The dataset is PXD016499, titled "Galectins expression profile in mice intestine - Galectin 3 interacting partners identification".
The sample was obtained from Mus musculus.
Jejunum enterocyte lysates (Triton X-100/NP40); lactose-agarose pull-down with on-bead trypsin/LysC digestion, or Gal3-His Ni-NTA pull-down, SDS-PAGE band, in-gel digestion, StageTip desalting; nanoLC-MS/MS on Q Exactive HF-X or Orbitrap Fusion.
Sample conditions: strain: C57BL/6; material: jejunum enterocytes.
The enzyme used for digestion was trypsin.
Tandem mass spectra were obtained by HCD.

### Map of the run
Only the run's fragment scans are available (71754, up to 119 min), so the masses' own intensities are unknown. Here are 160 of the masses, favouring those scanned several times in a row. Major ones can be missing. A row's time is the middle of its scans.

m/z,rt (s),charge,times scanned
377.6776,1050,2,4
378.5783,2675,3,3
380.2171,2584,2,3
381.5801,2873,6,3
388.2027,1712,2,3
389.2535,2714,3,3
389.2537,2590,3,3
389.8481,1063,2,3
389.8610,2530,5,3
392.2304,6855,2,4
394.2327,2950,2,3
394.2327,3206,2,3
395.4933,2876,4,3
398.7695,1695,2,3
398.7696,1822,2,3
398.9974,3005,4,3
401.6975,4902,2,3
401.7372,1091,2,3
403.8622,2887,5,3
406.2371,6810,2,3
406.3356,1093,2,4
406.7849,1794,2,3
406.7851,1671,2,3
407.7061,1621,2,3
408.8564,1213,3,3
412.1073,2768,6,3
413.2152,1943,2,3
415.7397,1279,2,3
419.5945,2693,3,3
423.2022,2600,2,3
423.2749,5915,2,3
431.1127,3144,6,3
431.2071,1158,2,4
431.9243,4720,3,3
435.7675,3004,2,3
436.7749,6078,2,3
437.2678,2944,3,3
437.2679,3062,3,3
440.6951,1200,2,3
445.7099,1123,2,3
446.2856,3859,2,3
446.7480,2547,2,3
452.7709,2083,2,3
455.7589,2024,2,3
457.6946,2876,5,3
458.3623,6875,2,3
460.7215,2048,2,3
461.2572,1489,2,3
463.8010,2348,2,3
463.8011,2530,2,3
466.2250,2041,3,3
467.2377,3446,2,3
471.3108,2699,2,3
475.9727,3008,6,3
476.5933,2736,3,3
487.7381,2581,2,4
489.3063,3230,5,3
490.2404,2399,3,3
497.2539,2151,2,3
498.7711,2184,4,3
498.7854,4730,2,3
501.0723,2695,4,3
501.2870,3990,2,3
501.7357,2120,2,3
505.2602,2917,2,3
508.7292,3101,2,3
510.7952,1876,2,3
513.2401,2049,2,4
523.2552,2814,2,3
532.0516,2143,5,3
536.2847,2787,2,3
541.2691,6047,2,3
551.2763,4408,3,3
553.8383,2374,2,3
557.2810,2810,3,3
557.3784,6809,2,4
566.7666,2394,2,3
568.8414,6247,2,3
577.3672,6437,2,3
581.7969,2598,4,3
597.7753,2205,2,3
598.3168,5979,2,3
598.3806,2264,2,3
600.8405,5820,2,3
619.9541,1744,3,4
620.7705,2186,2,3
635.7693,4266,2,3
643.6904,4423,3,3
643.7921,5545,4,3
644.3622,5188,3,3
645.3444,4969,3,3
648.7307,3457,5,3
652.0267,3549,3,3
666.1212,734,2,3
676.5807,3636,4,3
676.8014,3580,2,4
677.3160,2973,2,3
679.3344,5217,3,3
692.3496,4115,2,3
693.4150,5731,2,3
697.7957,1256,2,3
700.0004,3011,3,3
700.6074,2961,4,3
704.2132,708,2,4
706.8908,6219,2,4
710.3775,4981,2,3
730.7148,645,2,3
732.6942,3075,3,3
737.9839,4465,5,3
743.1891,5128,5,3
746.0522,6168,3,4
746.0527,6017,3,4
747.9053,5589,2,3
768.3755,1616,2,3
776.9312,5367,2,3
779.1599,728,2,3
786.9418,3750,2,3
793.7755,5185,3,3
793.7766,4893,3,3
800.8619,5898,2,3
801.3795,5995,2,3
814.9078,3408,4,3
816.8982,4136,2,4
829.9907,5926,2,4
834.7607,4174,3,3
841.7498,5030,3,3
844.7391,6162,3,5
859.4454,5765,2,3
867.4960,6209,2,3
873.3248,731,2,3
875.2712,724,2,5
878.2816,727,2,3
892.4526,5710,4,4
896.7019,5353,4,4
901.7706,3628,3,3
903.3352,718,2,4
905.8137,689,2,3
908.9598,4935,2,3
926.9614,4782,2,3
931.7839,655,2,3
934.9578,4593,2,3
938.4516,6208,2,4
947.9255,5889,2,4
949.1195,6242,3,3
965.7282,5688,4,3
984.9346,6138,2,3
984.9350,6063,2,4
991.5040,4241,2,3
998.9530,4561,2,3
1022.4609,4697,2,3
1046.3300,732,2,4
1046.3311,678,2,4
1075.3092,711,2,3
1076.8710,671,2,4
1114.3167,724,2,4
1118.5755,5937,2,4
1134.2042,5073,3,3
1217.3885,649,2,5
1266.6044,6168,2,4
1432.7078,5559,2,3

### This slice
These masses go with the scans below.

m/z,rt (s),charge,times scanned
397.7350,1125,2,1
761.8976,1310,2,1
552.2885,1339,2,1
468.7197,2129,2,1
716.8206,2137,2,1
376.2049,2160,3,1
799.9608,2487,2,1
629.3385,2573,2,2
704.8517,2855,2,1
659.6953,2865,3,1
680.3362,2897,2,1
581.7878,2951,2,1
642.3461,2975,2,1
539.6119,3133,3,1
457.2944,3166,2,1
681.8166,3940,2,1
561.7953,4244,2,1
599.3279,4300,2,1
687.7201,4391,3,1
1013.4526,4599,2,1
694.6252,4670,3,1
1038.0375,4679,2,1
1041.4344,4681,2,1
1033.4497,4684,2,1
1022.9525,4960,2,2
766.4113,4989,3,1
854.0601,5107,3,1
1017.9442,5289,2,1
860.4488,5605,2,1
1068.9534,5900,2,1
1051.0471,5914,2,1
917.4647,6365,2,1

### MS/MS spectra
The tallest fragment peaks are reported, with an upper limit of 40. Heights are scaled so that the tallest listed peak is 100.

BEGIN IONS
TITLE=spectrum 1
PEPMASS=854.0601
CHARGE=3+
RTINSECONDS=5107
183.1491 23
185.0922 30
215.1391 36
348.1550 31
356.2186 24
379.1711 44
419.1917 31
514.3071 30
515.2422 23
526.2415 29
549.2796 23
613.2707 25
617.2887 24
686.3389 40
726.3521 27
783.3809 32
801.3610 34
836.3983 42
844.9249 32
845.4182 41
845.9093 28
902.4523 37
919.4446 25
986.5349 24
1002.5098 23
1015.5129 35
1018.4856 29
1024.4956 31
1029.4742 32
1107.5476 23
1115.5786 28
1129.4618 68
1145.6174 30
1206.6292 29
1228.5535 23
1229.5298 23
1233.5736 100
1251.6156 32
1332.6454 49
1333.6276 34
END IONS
Ion assignments:
mz,ion
215.1391,internal TL
379.1711,b3
419.1917,b8-NH3^2
515.2422,y8^2
526.2415,b4
549.2796,y4
613.2707,b5
617.2887,y10^2
686.3389,y5
726.3521,b6
783.3809,b7
801.3610,y6
836.3983,b8-H2O
1029.4742,y8
1129.4618,b10
1228.5535,b11
1233.5736,y10
1332.6454,y11
Top candidate: (+42.01)-AQHFSLGAC(+57.02)DVVGFDLDHTLC(+57.02)R, 0.99

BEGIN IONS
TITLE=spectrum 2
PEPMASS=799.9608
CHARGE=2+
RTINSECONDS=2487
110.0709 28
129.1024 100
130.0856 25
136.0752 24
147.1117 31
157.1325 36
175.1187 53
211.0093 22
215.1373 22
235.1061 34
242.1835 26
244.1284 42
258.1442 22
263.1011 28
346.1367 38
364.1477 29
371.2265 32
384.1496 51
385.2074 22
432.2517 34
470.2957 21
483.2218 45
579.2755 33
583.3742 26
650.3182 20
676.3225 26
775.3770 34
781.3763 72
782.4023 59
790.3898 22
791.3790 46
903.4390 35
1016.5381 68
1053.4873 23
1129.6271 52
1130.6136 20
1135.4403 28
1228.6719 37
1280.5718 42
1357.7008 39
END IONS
Ion assignments:
mz,ion
129.1024,y1-H2O
130.0856,y1-NH3
147.1117,y1
242.1835,b2
371.2265,b3
432.2517,y3
470.2957,b4
583.3742,b5
676.3225,y5
775.3770,y6
903.4390,y7
1016.5381,y8
1129.6271,y9
1228.6719,y10
1357.7008,y11
Top candidate: LKEVLLQVEDERK, 0.99

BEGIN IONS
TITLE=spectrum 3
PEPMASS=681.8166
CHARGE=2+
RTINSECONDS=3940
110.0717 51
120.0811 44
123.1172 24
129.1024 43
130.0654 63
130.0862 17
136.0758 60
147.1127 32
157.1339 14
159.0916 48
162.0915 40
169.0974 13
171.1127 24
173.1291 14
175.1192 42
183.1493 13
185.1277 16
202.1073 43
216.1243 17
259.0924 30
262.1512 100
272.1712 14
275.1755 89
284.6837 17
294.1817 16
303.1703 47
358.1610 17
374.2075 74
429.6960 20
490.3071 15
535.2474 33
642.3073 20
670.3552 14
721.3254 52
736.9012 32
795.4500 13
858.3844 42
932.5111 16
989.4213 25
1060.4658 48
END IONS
Ion assignments:
mz,ion
110.0717,immonium H
136.0758,immonium Y
159.0916,immonium W
175.1192,y1
262.1512,y2
275.1755,a2
303.1703,b2
374.2075,b3
429.6960,y7^2
535.2474,y5
642.3073,b5
721.3254,y6
858.3844,y7
989.4213,y8
1060.4658,y9
Top candidate: (+26.02)-IYAMHWGTDSR, 0.85

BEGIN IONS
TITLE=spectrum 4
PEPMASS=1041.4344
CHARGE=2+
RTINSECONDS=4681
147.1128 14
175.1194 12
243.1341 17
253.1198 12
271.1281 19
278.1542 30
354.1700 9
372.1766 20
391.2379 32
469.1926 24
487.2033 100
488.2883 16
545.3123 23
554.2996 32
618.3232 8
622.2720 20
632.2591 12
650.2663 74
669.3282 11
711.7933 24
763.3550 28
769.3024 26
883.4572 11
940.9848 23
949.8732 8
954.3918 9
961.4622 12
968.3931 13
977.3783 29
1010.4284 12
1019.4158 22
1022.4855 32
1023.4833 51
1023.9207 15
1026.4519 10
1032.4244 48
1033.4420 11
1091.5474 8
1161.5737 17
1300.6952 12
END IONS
Ion assignments:
mz,ion
147.1128,y1
391.2379,y3
488.2883,y4
545.3123,y5
769.3024,y13^2
1022.4855,y9-NH3
1032.4244,parent-H2O^2
Top candidate: LATGSDDNC(+57.02)AAFFEGPPFK with a calcium ion in place of two protons (+37.947 Da) (unlocalised), 0.40

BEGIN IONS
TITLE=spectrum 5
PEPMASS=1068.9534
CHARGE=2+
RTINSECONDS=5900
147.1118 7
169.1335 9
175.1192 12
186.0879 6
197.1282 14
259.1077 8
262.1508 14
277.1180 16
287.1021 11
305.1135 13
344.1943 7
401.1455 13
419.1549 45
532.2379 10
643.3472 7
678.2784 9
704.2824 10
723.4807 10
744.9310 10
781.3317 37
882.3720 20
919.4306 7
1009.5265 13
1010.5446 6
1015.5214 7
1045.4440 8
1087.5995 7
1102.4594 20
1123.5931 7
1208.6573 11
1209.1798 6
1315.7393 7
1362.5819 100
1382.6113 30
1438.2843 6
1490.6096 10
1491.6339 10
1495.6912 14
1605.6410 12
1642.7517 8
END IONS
Ion assignments:
mz,ion
175.1192,y1
262.1508,y2
277.1180,a2
287.1021,b2-H2O
305.1135,b2
401.1455,b3-H2O
419.1549,b3
532.2379,b4
704.2824,b6
781.3317,y6
882.3720,y7
1045.4440,y8
1102.4594,y9
1362.5819,y11
1490.6096,y13
1605.6410,y14
Top candidate: (+42.01)-DFNLDGAPYGYTPFC(+57.02)DSR, 0.85

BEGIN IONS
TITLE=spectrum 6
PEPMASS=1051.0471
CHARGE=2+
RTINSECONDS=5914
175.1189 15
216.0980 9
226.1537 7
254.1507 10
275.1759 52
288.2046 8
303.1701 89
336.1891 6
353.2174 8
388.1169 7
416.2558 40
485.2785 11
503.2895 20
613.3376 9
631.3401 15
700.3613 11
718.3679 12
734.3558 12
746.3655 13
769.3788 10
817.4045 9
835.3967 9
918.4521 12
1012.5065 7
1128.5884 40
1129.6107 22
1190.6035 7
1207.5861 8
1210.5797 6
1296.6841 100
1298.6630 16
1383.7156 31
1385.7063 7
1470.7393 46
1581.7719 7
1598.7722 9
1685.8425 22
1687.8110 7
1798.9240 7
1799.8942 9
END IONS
Ion assignments:
mz,ion
175.1189,y1
216.0980,internal SQ
275.1759,a2
288.2046,y2
303.1701,b2
416.2558,b3
485.2785,b4-H2O
503.2895,b4
613.3376,b5-H2O
631.3401,b5
700.3613,b6-H2O
718.3679,b6
746.3655,y6
817.4045,y7
918.4521,y8
1128.5884,y10
1296.6841,y12
1383.7156,y13
1470.7393,y14
1581.7719,y15-NH3
1598.7722,y15
1685.8425,y16
1798.9240,y17
Top candidate: (+26.02)-YLLSQSSPAPLTAAEEELR, 0.85

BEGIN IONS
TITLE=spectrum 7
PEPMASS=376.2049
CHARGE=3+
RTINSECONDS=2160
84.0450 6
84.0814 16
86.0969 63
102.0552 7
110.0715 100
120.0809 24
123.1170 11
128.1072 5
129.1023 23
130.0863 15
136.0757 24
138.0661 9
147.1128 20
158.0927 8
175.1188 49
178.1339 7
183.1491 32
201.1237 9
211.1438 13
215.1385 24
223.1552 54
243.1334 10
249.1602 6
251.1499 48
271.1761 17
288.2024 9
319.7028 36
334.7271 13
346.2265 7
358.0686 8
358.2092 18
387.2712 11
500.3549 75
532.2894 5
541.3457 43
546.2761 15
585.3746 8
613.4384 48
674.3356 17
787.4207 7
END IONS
Ion assignments:
mz,ion
84.0450,immonium E-H2O
86.0969,immonium L/I
102.0552,immonium E
110.0715,immonium H
136.0757,immonium Y
158.0927,y1-NH3
175.1188,y1
215.1385,a2
243.1334,b2
546.2761,y4
674.3356,y5
787.4207,y6
Top candidate: LEPLQAYHR, 0.99

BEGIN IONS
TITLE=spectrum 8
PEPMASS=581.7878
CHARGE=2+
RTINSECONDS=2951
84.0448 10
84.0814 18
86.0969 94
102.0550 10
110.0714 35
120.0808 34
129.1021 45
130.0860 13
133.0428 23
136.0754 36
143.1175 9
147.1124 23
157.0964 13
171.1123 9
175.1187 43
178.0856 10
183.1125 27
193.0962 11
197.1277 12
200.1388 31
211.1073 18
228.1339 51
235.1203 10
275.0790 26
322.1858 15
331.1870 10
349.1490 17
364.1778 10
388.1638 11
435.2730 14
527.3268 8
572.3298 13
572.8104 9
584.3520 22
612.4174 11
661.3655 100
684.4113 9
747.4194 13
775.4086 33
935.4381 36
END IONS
Ion assignments:
mz,ion
84.0448,immonium E-H2O
86.0969,immonium L/I
102.0550,immonium E
120.0808,immonium F
133.0428,immonium C(cam)
175.1187,y1
200.1388,a2
211.1073,b2-NH3
228.1339,b2
275.0790,internal NC(+57.02)
322.1858,y2
331.1870,y5^2
388.1638,b3
435.2730,y3
661.3655,y5
775.4086,y6
935.4381,y7
Top candidate: LNC(+57.02)NPELFR, 0.99

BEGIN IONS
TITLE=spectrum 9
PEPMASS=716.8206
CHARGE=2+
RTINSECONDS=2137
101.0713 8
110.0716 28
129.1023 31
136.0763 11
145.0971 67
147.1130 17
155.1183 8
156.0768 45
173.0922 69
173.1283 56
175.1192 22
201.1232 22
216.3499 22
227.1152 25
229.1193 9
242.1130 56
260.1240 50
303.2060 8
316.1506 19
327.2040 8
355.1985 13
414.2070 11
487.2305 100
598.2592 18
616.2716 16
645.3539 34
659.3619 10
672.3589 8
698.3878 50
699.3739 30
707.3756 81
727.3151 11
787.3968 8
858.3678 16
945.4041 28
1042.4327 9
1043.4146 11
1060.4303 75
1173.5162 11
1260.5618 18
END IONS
Ion assignments:
mz,ion
101.0713,immonium Q
110.0716,immonium H
136.0763,immonium Y
145.0971,a2
156.0768,y1
173.0922,b2
173.1283,internal SI-CO
201.1232,internal SI
227.1152,y2
229.1193,internal ID
242.1130,b3-H2O
260.1240,b3
316.1506,internal SID
355.1985,b4-H2O
487.2305,y4
598.2592,y5-H2O
616.2716,y5
858.3678,y7
945.4041,y8
1042.4327,y9-H2O
1043.4146,y9-NH3
1060.4303,y9
1173.5162,y10
Top candidate: TASIDSNQEPYAH, 0.99

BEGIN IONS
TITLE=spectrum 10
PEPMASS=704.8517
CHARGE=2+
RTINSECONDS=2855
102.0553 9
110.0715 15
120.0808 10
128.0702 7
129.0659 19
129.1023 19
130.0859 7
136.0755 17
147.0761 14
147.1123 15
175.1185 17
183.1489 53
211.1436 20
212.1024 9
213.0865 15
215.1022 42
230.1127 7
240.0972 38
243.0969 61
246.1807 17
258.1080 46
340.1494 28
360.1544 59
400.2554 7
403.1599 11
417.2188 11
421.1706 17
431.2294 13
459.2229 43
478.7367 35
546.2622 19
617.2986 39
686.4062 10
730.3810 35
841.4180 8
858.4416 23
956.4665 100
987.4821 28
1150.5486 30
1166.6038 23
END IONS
Ion assignments:
mz,ion
102.0553,immonium E
129.1023,y1-H2O
130.0859,y1-NH3
147.1123,y1
215.1022,a2
243.0969,b2
246.1807,y2
340.1494,b3
400.2554,y4
478.7367,y9^2
956.4665,y9
1166.6038,y11
Top candidate: (+26.02)-SEPIPESNEGPVK, 0.80

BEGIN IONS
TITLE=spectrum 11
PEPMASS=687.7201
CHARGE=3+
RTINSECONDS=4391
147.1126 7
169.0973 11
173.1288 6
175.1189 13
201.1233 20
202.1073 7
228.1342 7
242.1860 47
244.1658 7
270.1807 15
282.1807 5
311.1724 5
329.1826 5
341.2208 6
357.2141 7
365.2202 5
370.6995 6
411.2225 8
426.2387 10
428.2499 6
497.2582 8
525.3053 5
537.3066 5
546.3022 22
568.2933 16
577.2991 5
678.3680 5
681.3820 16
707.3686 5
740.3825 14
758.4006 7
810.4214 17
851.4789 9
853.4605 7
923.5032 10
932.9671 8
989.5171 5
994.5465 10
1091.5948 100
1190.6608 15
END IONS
Ion assignments:
mz,ion
169.0973,internal PA
173.1288,internal IS-CO
175.1189,y1
201.1233,internal IS
228.1342,internal VQ
242.1860,a2
270.1807,b2
282.1807,internal PAL
311.1724,internal QSI-H2O
329.1826,internal QSI
357.2141,b3
370.6995,b7-H2O^2
411.2225,internal PALE
426.2387,b4-H2O
428.2499,internal VQSI
497.2582,y4
525.3053,b5-H2O
546.3022,y10^2
568.2933,y5
681.3820,y6
740.3825,b7-H2O
758.4006,b7
810.4214,y7
923.5032,y8
994.5465,y9
1091.5948,y10
1190.6608,y11
Top candidate: K(+27.99)ISSVQSIVPALEIANAHR, 0.45 or (+27.99)-KISSVQSIVPALEIANAHR, 0.40
The fragments leave the site open.

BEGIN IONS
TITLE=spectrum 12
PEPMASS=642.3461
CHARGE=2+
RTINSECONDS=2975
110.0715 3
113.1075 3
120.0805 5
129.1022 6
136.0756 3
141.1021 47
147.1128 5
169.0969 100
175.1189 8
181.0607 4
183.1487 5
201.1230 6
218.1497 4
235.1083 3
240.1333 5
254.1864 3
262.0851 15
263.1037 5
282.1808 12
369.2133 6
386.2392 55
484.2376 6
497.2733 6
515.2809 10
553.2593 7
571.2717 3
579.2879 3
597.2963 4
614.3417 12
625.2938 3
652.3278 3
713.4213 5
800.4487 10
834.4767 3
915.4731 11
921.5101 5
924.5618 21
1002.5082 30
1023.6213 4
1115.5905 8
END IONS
Ion assignments:
mz,ion
129.1022,y1-H2O
141.1021,a2
147.1128,y1
169.0969,b2
201.1230,y2-NH3
218.1497,y2
240.1333,internal PAA
254.1864,a3
282.1808,b3
369.2133,b4
386.2392,y4
484.2376,b5
497.2733,y5-H2O
515.2809,y5
553.2593,b6-H2O
571.2717,b6
652.3278,b7-H2O
713.4213,y7
800.4487,y8
915.4731,y9
1002.5082,y10
1115.5905,y11
Top candidate: (+26.02)-AAISDSVVEPAAK, 0.85

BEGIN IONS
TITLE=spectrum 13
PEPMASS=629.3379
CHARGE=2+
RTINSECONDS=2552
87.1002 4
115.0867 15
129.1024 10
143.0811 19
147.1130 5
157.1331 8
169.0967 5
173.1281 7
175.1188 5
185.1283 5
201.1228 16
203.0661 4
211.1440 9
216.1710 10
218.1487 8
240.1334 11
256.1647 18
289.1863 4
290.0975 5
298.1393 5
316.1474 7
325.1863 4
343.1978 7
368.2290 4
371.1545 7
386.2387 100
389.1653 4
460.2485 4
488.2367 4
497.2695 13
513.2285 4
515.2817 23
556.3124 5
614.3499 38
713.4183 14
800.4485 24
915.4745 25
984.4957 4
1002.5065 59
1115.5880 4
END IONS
Relative to scan 12, this peptide measures about 26.02 Da lighter. The peaks in common include scan 12's y2, y4, y5, y7, y8, y9, y10 and y11. Moved by the same mass: that scan's b2 to 143.0811, b3 to 256.1647, b4 to 343.1978.
Ion assignments:
mz,ion
115.0867,a2
129.1024,y1-H2O
143.0811,b2
147.1130,y1
157.1331,internal AI-CO
169.0967,internal PA
185.1283,internal AI
201.1228,y2-NH3
203.0661,internal SD
218.1487,y2
240.1334,internal PAA
256.1647,b3
289.1863,y3
290.0975,internal SDS
298.1393,internal EPA
316.1474,internal ISD
325.1863,b4-H2O
343.1978,b4
368.2290,y4-H2O
386.2387,y4
389.1653,internal SDSV
497.2695,y5-H2O
515.2817,y5
614.3499,y6
713.4183,y7
800.4485,y8
915.4745,y9
984.4957,y10-H2O
1002.5065,y10
1115.5880,y11
Top candidate: AAISDSVVEPAAK, 0.99

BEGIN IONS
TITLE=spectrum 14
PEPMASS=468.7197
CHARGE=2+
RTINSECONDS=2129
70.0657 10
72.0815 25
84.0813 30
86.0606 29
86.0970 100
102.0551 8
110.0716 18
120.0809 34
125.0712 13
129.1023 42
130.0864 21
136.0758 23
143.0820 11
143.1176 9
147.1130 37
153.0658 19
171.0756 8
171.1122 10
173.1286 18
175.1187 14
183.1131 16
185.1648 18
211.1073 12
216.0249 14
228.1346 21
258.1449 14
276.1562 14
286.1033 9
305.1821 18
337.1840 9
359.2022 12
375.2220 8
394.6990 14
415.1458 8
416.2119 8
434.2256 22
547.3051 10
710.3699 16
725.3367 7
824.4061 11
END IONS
Ion assignments:
mz,ion
72.0815,immonium V
84.0813,immonium K-NH3
86.0606,a1
102.0551,immonium E
120.0809,immonium F
129.1023,y1-H2O
130.0864,y1-NH3
143.0820,a2
147.1130,y1
153.0658,b2-H2O
171.0756,b2
258.1449,y2-H2O
276.1562,y2
286.1033,b3
375.2220,y3
415.1458,b4
Top candidate: (+42.01)-AGDEFVEK, 0.90

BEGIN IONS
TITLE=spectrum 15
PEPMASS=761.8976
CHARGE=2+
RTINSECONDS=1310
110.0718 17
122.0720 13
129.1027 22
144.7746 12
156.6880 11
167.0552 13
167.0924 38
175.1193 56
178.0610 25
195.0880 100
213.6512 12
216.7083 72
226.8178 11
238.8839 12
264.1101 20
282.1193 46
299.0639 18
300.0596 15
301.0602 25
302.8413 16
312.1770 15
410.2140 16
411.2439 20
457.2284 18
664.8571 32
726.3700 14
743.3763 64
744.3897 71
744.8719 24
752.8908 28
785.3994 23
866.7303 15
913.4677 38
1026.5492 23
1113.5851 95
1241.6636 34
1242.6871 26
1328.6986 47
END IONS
Ion assignments:
mz,ion
110.0718,immonium H
167.0924,a2
175.1193,y1
195.0880,b2
264.1101,b3-H2O
282.1193,b3
312.1770,y2
410.2140,b4
411.2439,y3
457.2284,y7^2
664.8571,y11^2
752.8908,parent-H2O^2
785.3994,y6
913.4677,y7
1026.5492,y8
1113.5851,y9
1241.6636,y10
1328.6986,y11
Top candidate: GHSKSIQC(+57.02)LTVHR, 0.99

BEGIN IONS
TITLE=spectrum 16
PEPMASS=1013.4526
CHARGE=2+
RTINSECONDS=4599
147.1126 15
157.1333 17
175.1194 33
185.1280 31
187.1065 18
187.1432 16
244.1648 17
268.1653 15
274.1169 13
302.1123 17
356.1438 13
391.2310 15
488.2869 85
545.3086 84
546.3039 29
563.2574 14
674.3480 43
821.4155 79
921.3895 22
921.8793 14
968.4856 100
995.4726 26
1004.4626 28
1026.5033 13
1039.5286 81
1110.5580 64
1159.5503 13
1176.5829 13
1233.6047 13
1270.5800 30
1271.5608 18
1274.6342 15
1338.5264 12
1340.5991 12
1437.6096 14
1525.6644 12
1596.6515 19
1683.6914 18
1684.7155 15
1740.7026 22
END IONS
Ion assignments:
mz,ion
147.1126,y1
157.1333,a2
185.1280,b2
268.1653,b3-H2O
391.2310,y3
488.2869,y4
545.3086,y5
674.3480,y6
821.4155,y7
921.3895,y17^2
968.4856,y8
1004.4626,parent-H2O^2
1039.5286,y9
1110.5580,y10
1270.5800,y11
1596.6515,y14
1683.6914,y15
1740.7026,y16
Top candidate: LATGSD(-18.01)DNC(+57.02)AAFFEGPPFK, 0.40 or LATGSDD(-18.01)NC(+57.02)AAFFEGPPFK, 0.40 or LATGS(-18.01)DDNC(+57.02)AAFFEGPPFK, 0.05
The fragments leave the site open.

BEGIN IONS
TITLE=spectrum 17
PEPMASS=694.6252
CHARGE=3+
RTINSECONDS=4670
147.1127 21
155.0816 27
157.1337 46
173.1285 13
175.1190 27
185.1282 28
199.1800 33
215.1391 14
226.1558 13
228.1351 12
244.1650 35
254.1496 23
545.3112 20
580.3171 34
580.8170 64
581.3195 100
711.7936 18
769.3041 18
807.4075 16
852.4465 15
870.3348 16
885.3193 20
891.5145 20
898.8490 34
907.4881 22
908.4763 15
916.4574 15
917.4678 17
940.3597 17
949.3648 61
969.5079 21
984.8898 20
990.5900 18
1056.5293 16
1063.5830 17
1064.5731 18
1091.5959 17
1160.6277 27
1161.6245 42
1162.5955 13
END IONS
Ion assignments:
mz,ion
147.1127,y1
157.1337,a2
185.1282,b2
545.3112,y5
769.3041,y13^2
870.3348,y15^2
898.8490,y16^2
940.3597,y17-H2O^2
949.3648,y17^2
984.8898,y18^2
Top candidate: LATGSDDNC(+57.02)AAFFEGPPFK, carrying a calcium ion in place of two protons (+37.947 Da) at an undetermined site, 0.40

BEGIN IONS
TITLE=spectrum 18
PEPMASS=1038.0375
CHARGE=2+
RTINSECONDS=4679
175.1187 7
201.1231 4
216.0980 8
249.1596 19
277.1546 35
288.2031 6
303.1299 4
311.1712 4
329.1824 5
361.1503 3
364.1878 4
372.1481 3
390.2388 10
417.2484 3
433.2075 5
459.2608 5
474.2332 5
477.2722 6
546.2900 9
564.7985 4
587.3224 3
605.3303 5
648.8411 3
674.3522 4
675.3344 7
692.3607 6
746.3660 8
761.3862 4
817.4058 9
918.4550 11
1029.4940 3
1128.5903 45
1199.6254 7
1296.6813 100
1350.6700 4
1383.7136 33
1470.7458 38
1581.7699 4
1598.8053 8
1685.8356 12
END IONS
Against scan 6, this peptide measures about 26.02 Da lighter. Recurring here: scan 6's y7, y8, y10, y12, y13, y14, y15 and y16. Shifted by that mass: scan 6's b2 to 277.1546, b3 to 390.2388, b4 to 477.2722, b5 to 605.3303, b6 to 692.3607.
Ion assignments:
mz,ion
175.1187,y1
201.1231,internal LS
216.0980,internal SQ
249.1596,a2
277.1546,b2
288.2031,y2
303.1299,internal SQS
311.1712,internal LSQ-H2O
329.1824,internal LSQ
390.2388,b3
417.2484,y3
459.2608,b4-H2O
477.2722,b4
546.2900,y4
564.7985,y10^2
587.3224,b5-H2O
605.3303,b5
648.8411,y12^2
674.3522,b6-H2O
675.3344,y5
692.3607,b6
746.3660,y6
761.3862,b7-H2O
817.4058,y7
918.4550,y8
1128.5903,y10
1199.6254,y11
1296.6813,y12
1383.7136,y13
1470.7458,y14
1581.7699,y15-NH3
1598.8053,y15
1685.8356,y16
Top candidate: YLLSQSSPAPLTAAEEELR, 0.99

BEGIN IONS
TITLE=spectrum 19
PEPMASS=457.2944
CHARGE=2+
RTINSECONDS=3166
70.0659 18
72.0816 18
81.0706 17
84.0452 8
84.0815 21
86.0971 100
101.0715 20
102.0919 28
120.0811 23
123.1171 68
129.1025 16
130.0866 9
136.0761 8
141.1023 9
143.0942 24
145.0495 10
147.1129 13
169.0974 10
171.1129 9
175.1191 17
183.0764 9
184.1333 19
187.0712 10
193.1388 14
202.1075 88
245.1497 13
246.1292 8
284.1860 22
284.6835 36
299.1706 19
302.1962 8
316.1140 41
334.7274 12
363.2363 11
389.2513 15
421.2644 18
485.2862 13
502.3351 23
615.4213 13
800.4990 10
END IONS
Ion assignments:
mz,ion
84.0452,immonium Q-NH3
86.0971,immonium L/I
101.0715,immonium Q
171.1129,b2
175.1191,y1
299.1706,b3
363.2363,y6-H2O^2
389.2513,y3
502.3351,y4
615.4213,y5
800.4990,y7
Top candidate: IGQIITIR, 0.99

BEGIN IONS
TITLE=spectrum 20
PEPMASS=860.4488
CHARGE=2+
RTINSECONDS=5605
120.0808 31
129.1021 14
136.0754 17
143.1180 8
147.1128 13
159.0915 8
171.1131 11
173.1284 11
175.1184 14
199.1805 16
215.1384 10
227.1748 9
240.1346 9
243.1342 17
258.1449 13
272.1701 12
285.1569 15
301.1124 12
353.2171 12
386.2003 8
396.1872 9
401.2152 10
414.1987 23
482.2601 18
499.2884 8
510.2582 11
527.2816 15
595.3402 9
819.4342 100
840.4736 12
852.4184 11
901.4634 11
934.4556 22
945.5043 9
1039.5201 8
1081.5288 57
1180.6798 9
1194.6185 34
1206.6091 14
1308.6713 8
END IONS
Ion assignments: no ion series assigned
Top candidate: unknown

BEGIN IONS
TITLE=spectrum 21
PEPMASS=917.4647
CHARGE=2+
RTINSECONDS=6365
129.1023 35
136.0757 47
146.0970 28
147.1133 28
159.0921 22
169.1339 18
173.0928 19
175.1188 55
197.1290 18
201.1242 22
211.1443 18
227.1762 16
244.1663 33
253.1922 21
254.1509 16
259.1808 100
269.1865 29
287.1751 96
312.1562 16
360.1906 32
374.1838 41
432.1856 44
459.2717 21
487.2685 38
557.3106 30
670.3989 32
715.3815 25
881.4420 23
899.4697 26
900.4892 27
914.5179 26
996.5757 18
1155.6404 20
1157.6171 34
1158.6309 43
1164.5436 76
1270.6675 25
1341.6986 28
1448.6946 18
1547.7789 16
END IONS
Ion assignments:
mz,ion
129.1023,y1-H2O
147.1133,y1
259.1808,a2
287.1751,b2
557.3106,b5
670.3989,b6
881.4420,y7
1164.5436,y10
1448.6946,y13
1547.7789,y14
Top candidate: (+26.02)-LFVGNLPADITEDEFK, 0.35

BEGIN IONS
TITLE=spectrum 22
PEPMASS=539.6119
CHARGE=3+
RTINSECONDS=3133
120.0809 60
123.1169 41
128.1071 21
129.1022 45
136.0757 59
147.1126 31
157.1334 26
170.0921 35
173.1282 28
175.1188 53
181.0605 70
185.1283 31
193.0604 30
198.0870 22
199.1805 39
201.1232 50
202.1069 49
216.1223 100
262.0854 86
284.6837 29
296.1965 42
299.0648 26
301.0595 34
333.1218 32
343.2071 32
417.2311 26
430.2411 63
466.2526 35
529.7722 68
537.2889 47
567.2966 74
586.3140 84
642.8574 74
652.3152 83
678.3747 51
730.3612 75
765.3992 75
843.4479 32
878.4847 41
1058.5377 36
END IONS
Ion assignments:
mz,ion
136.0757,immonium Y
157.1334,internal AL-CO
173.1282,internal LS-CO
175.1188,y1
185.1283,internal AL
198.0870,b2-CH4SO
201.1232,internal LS
262.0854,b2
333.1218,b3
343.2071,y3
430.2411,y4
529.7722,y9^2
567.2966,y5
586.3140,y10^2
642.8574,y11^2
678.3747,y12^2
730.3612,y6
843.4479,y7
1058.5377,y9
Top candidate: NM(+15.99)ALLSQLYHSPAR, 0.99

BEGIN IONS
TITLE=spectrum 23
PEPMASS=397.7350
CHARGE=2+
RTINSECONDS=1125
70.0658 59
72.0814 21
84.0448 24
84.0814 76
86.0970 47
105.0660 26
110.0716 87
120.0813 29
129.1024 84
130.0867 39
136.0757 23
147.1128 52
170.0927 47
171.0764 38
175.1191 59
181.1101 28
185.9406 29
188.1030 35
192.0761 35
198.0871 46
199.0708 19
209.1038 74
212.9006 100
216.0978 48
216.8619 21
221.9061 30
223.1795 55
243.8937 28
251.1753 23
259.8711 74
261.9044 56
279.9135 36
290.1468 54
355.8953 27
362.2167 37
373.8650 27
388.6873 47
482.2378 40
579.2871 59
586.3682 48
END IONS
Ion assignments:
mz,ion
72.0814,immonium V
84.0448,immonium Q-NH3
86.0970,immonium L/I
110.0716,immonium H
175.1191,y1
181.1101,a2
209.1038,b2
362.2167,y6^2
586.3682,y5
Top candidate: AHAQLVR, 0.55

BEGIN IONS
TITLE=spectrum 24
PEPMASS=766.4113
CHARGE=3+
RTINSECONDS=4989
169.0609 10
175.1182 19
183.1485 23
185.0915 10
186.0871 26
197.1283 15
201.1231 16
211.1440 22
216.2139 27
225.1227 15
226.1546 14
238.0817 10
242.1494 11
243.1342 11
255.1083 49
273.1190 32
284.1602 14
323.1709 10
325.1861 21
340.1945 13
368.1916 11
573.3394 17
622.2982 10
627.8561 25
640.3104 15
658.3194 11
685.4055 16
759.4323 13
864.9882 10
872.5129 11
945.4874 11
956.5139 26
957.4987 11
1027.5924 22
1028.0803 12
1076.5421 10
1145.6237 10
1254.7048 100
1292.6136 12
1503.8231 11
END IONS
Ion assignments:
mz,ion
169.0609,b2-NH3
175.1182,y1
183.1485,internal LP-CO
185.0915,internal PS
186.0871,b2
197.1283,internal VP
201.1231,internal SL
211.1440,internal LP
225.1227,internal LE-H2O
243.1342,internal LE
255.1083,b3-H2O
273.1190,b3
284.1602,internal PSV
368.1916,b4-H2O
627.8561,y11^2
759.4323,y6
872.5129,y7
956.5139,y18^2
1254.7048,y11
Top candidate: GQSLPSVMGSVPEGVLEDIKVR, 0.90

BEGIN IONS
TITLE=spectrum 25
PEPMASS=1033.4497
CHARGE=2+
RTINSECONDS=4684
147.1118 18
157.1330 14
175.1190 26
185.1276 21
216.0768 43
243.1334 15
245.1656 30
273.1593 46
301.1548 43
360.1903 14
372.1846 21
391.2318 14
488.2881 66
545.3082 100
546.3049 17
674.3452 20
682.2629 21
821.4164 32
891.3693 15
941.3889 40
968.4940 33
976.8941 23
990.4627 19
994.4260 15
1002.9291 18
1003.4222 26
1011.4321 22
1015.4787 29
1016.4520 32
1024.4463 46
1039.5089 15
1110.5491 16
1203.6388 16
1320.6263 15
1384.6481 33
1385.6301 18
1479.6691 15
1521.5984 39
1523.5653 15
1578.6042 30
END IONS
Ion assignments:
mz,ion
147.1118,y1
157.1330,a2
185.1276,b2
391.2318,y3
488.2881,y4
545.3082,y5
674.3452,y6
682.2629,b7
821.4164,y7
941.3889,y17^2
968.4940,y8
976.8941,y18^2
1024.4463,parent-H2O^2
1039.5089,y9
1110.5491,y10
1384.6481,y12
1521.5984,b14
1578.6042,b15
Top candidate: LATGSDDNC(+57.02)AAFFEGPPFK and a sodium ion in place of a proton (+21.982 Da), position not fixed by the fragments, 0.90

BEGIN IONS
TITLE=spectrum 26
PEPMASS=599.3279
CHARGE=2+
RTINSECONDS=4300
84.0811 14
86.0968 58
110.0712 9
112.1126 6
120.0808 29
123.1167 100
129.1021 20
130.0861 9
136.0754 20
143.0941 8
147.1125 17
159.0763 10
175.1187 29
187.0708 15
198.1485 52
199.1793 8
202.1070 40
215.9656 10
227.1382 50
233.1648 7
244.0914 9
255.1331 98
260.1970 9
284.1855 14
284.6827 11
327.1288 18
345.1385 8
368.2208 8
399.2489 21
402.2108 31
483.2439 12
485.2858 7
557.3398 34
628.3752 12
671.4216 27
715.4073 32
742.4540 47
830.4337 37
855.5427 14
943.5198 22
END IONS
Ion assignments:
mz,ion
86.0968,immonium L/I
112.1126,a1
159.0763,internal SA
175.1187,y1
227.1382,a2
255.1331,b2
368.2208,b3
483.2439,b4
557.3398,y5
628.3752,y6
715.4073,y7
830.4337,y8
943.5198,y9
Top candidate: (+26.02)-LDIDSAPITAR, 0.85

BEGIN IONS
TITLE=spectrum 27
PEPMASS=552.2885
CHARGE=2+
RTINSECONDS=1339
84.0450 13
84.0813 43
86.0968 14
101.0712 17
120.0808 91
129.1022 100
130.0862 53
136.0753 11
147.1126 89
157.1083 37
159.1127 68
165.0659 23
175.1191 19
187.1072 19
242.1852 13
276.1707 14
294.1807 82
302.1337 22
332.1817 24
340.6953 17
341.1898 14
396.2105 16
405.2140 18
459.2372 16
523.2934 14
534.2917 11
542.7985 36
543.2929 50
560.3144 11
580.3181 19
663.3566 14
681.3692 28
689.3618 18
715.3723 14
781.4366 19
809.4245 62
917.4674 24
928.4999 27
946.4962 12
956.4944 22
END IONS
Ion assignments:
mz,ion
84.0450,immonium E-H2O
84.0813,immonium K-NH3
86.0968,immonium L/I
101.0712,immonium Q
157.1083,y1-H2O
159.1127,a2
175.1191,y1
187.1072,b2
302.1337,b3
459.2372,y7^2
560.3144,y4
689.3618,y5
917.4674,y7
Top candidate: SVDLEEQKR, 0.99
Probably mixed in: RPPTAGTQFK (2+), giving y1 147.1126, y2 294.1807, b6 580.3181, b7 681.3692, b8 809.4245, y9 946.4962, b9 956.4944

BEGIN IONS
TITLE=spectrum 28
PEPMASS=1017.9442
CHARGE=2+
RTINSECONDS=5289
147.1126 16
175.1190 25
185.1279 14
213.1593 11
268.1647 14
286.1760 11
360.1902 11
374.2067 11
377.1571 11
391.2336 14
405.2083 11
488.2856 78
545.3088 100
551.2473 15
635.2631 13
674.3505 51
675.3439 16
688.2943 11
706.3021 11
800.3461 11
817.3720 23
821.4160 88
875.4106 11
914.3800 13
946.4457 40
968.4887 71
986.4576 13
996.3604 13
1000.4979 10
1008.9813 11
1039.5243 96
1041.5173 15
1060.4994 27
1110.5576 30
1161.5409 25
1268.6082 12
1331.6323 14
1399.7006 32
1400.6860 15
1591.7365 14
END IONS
Compared with scan 25, the neutral mass is about 31.01 Da lighter. The peaks in common include scan 25's y3, y4, y5, y6, y7, y8, y9 and y10.
Ion assignments:
mz,ion
147.1126,y1
185.1279,b2
268.1647,b3-H2O
286.1760,b3
374.2067,y3-NH3
391.2336,y3
488.2856,y4
545.3088,y5
674.3505,y6
688.2943,y12^2
821.4160,y7
968.4887,y8
996.3604,b10
1039.5243,y9
1110.5576,y10
Top candidate: LATGSDDNC(+47.98)AAFFEGPPFK, 0.85

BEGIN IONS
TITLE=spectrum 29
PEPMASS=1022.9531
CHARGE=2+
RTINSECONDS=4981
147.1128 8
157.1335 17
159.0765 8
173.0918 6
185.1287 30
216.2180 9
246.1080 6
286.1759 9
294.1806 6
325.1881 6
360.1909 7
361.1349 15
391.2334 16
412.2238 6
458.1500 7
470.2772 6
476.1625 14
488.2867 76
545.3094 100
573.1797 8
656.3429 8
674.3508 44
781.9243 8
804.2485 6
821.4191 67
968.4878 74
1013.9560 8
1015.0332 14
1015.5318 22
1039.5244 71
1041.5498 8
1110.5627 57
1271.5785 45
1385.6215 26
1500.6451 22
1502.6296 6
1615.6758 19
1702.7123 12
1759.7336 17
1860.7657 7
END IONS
Relative to scan 28, the neutral mass is about 10.02 Da heavier. The peaks in common include that scan's y3, y4, y5, y6, y7, y8, y9 and y10.
Ion assignments:
mz,ion
147.1128,y1
157.1335,a2
159.0765,internal TG
173.0918,internal AT
185.1287,b2
246.1080,internal TGS
286.1759,b3
294.1806,y2
325.1881,b4-H2O
361.1349,internal TGSD
391.2334,y3
412.2238,b5-H2O
470.2772,y4-H2O
488.2867,y4
545.3094,y5
656.3429,y6-H2O
674.3508,y6
821.4191,y7
968.4878,y8
1039.5244,y9
1110.5627,y10
1385.6215,y12
1500.6451,y13
1615.6758,y14
1702.7123,y15
1759.7336,y16
1860.7657,y17
Top candidate: LATGSDDN(+0.98)C(+57.02)AAFFEGPPFK, 0.98

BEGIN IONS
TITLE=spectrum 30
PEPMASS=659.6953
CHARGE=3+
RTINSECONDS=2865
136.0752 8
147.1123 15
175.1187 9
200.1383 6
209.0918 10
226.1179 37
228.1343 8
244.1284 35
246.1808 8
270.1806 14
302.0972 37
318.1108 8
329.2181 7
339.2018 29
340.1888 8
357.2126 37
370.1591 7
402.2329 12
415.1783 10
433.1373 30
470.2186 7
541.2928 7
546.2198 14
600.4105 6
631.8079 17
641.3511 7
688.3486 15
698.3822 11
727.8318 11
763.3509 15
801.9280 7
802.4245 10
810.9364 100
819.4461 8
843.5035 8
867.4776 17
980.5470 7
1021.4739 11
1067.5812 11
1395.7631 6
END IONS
Ion assignments:
mz,ion
147.1123,y1
226.1179,b2-H2O
244.1284,b2
246.1808,y2
329.2181,a3
339.2018,b3-H2O
340.1888,b3-NH3
357.2126,b3
600.4105,y5
698.3822,y12^2
801.9280,y14-H2O^2
802.4245,y14-NH3^2
810.9364,y14^2
867.4776,y15^2
980.5470,y8
1067.5812,y9
1395.7631,y12
Top candidate: DKLPQSQLSHQDLQLVK, 0.99

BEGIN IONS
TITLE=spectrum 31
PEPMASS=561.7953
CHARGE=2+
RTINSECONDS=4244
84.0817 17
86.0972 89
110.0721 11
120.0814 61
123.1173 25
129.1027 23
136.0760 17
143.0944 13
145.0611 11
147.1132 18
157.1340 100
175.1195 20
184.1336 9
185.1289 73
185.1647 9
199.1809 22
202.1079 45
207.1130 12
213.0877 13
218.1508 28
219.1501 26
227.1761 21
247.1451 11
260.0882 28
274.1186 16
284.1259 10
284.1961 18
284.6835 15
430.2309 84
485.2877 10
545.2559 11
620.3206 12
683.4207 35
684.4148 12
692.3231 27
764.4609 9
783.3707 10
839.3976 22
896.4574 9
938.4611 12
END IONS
Ion assignments:
mz,ion
84.0817,immonium K-NH3
86.0972,immonium L/I
120.0814,immonium F
129.1027,y1-H2O
147.1132,y1
157.1340,a2
185.1289,b2
213.0877,internal DP
218.1508,y2
219.1501,internal VF-CO
247.1451,internal VF
284.1259,internal PDA
284.1961,b3
430.2309,y4
545.2559,y5
692.3231,y6
839.3976,y7
938.4611,y8
Top candidate: AIVFFDPDAK, 0.99

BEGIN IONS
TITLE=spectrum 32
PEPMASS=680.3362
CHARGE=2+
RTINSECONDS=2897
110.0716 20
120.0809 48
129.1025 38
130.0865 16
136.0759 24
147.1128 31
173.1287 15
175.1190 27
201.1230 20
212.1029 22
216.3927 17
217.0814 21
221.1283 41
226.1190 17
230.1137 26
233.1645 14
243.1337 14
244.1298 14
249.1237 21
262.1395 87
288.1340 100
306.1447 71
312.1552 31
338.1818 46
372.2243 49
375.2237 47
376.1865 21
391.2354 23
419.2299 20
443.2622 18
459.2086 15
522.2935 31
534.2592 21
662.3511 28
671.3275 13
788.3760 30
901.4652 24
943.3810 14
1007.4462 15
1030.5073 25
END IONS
Ion assignments:
mz,ion
129.1025,y1-H2O
130.0865,y1-NH3
147.1128,y1
217.0814,b2
312.1552,b3-H2O
372.2243,y3
443.2622,y4
459.2086,b4
671.3275,parent-H2O^2
788.3760,b7
901.4652,y8
1030.5073,y9
Top candidate: DTIEIDTEAPQK, 0.99

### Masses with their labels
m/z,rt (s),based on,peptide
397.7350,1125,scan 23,AHAQLVR (uncertain)
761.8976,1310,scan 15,GHSKSIQC(+57.02)LTVHR
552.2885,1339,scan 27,SVDLEEQKR
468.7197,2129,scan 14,(+42.01)-AGDEFVEK
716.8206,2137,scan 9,TASIDSNQEPYAH
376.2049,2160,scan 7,LEPLQAYHR
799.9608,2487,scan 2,LKEVLLQVEDERK
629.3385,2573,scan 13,AAISDSVVEPAAK
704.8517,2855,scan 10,(+26.02)-SEPIPESNEGPVK (uncertain)
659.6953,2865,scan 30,DKLPQSQLSHQDLQLVK
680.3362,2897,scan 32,DTIEIDTEAPQK
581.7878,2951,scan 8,LNC(+57.02)NPELFR
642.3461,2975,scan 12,(+26.02)-AAISDSVVEPAAK
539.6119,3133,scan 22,NM(+15.99)ALLSQLYHSPAR
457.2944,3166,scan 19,IGQIITIR
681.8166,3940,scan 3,(+26.02)-IYAMHWGTDSR
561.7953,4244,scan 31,AIVFFDPDAK
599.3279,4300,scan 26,(+26.02)-LDIDSAPITAR
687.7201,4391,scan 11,K(+27.99)ISSVQSIVPALEIANAHR (site uncertain)
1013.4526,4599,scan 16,LATGSD(-18.01)DNC(+57.02)AAFFEGPPFK (site uncertain)
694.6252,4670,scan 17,"LATGSDDNC(+57.02)AAFFEGPPFK, carrying a calcium ion in place of two protons (+37.947 Da) at an undetermined site (only a guess)"
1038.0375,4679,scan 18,YLLSQSSPAPLTAAEEELR
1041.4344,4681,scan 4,"LATGSDDNC(+57.02)AAFFEGPPFK plus a calcium ion in place of two protons (+37.947 Da), site not determined (only a guess)"
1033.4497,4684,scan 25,LATGSDDNC(+57.02)AAFFEGPPFK + a sodium ion in place of a proton (+21.982 Da) (site open)
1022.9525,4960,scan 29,LATGSDDN(+0.98)C(+57.02)AAFFEGPPFK
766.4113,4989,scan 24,GQSLPSVMGSVPEGVLEDIKVR
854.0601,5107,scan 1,(+42.01)-AQHFSLGAC(+57.02)DVVGFDLDHTLC(+57.02)R
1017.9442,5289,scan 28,LATGSDDNC(+47.98)AAFFEGPPFK
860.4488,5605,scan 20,unlabelled
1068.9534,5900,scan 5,(+42.01)-DFNLDGAPYGYTPFC(+57.02)DSR
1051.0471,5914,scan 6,(+26.02)-YLLSQSSPAPLTAAEEELR
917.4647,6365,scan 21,(+26.02)-LFVGNLPADITEDEFK (only a guess)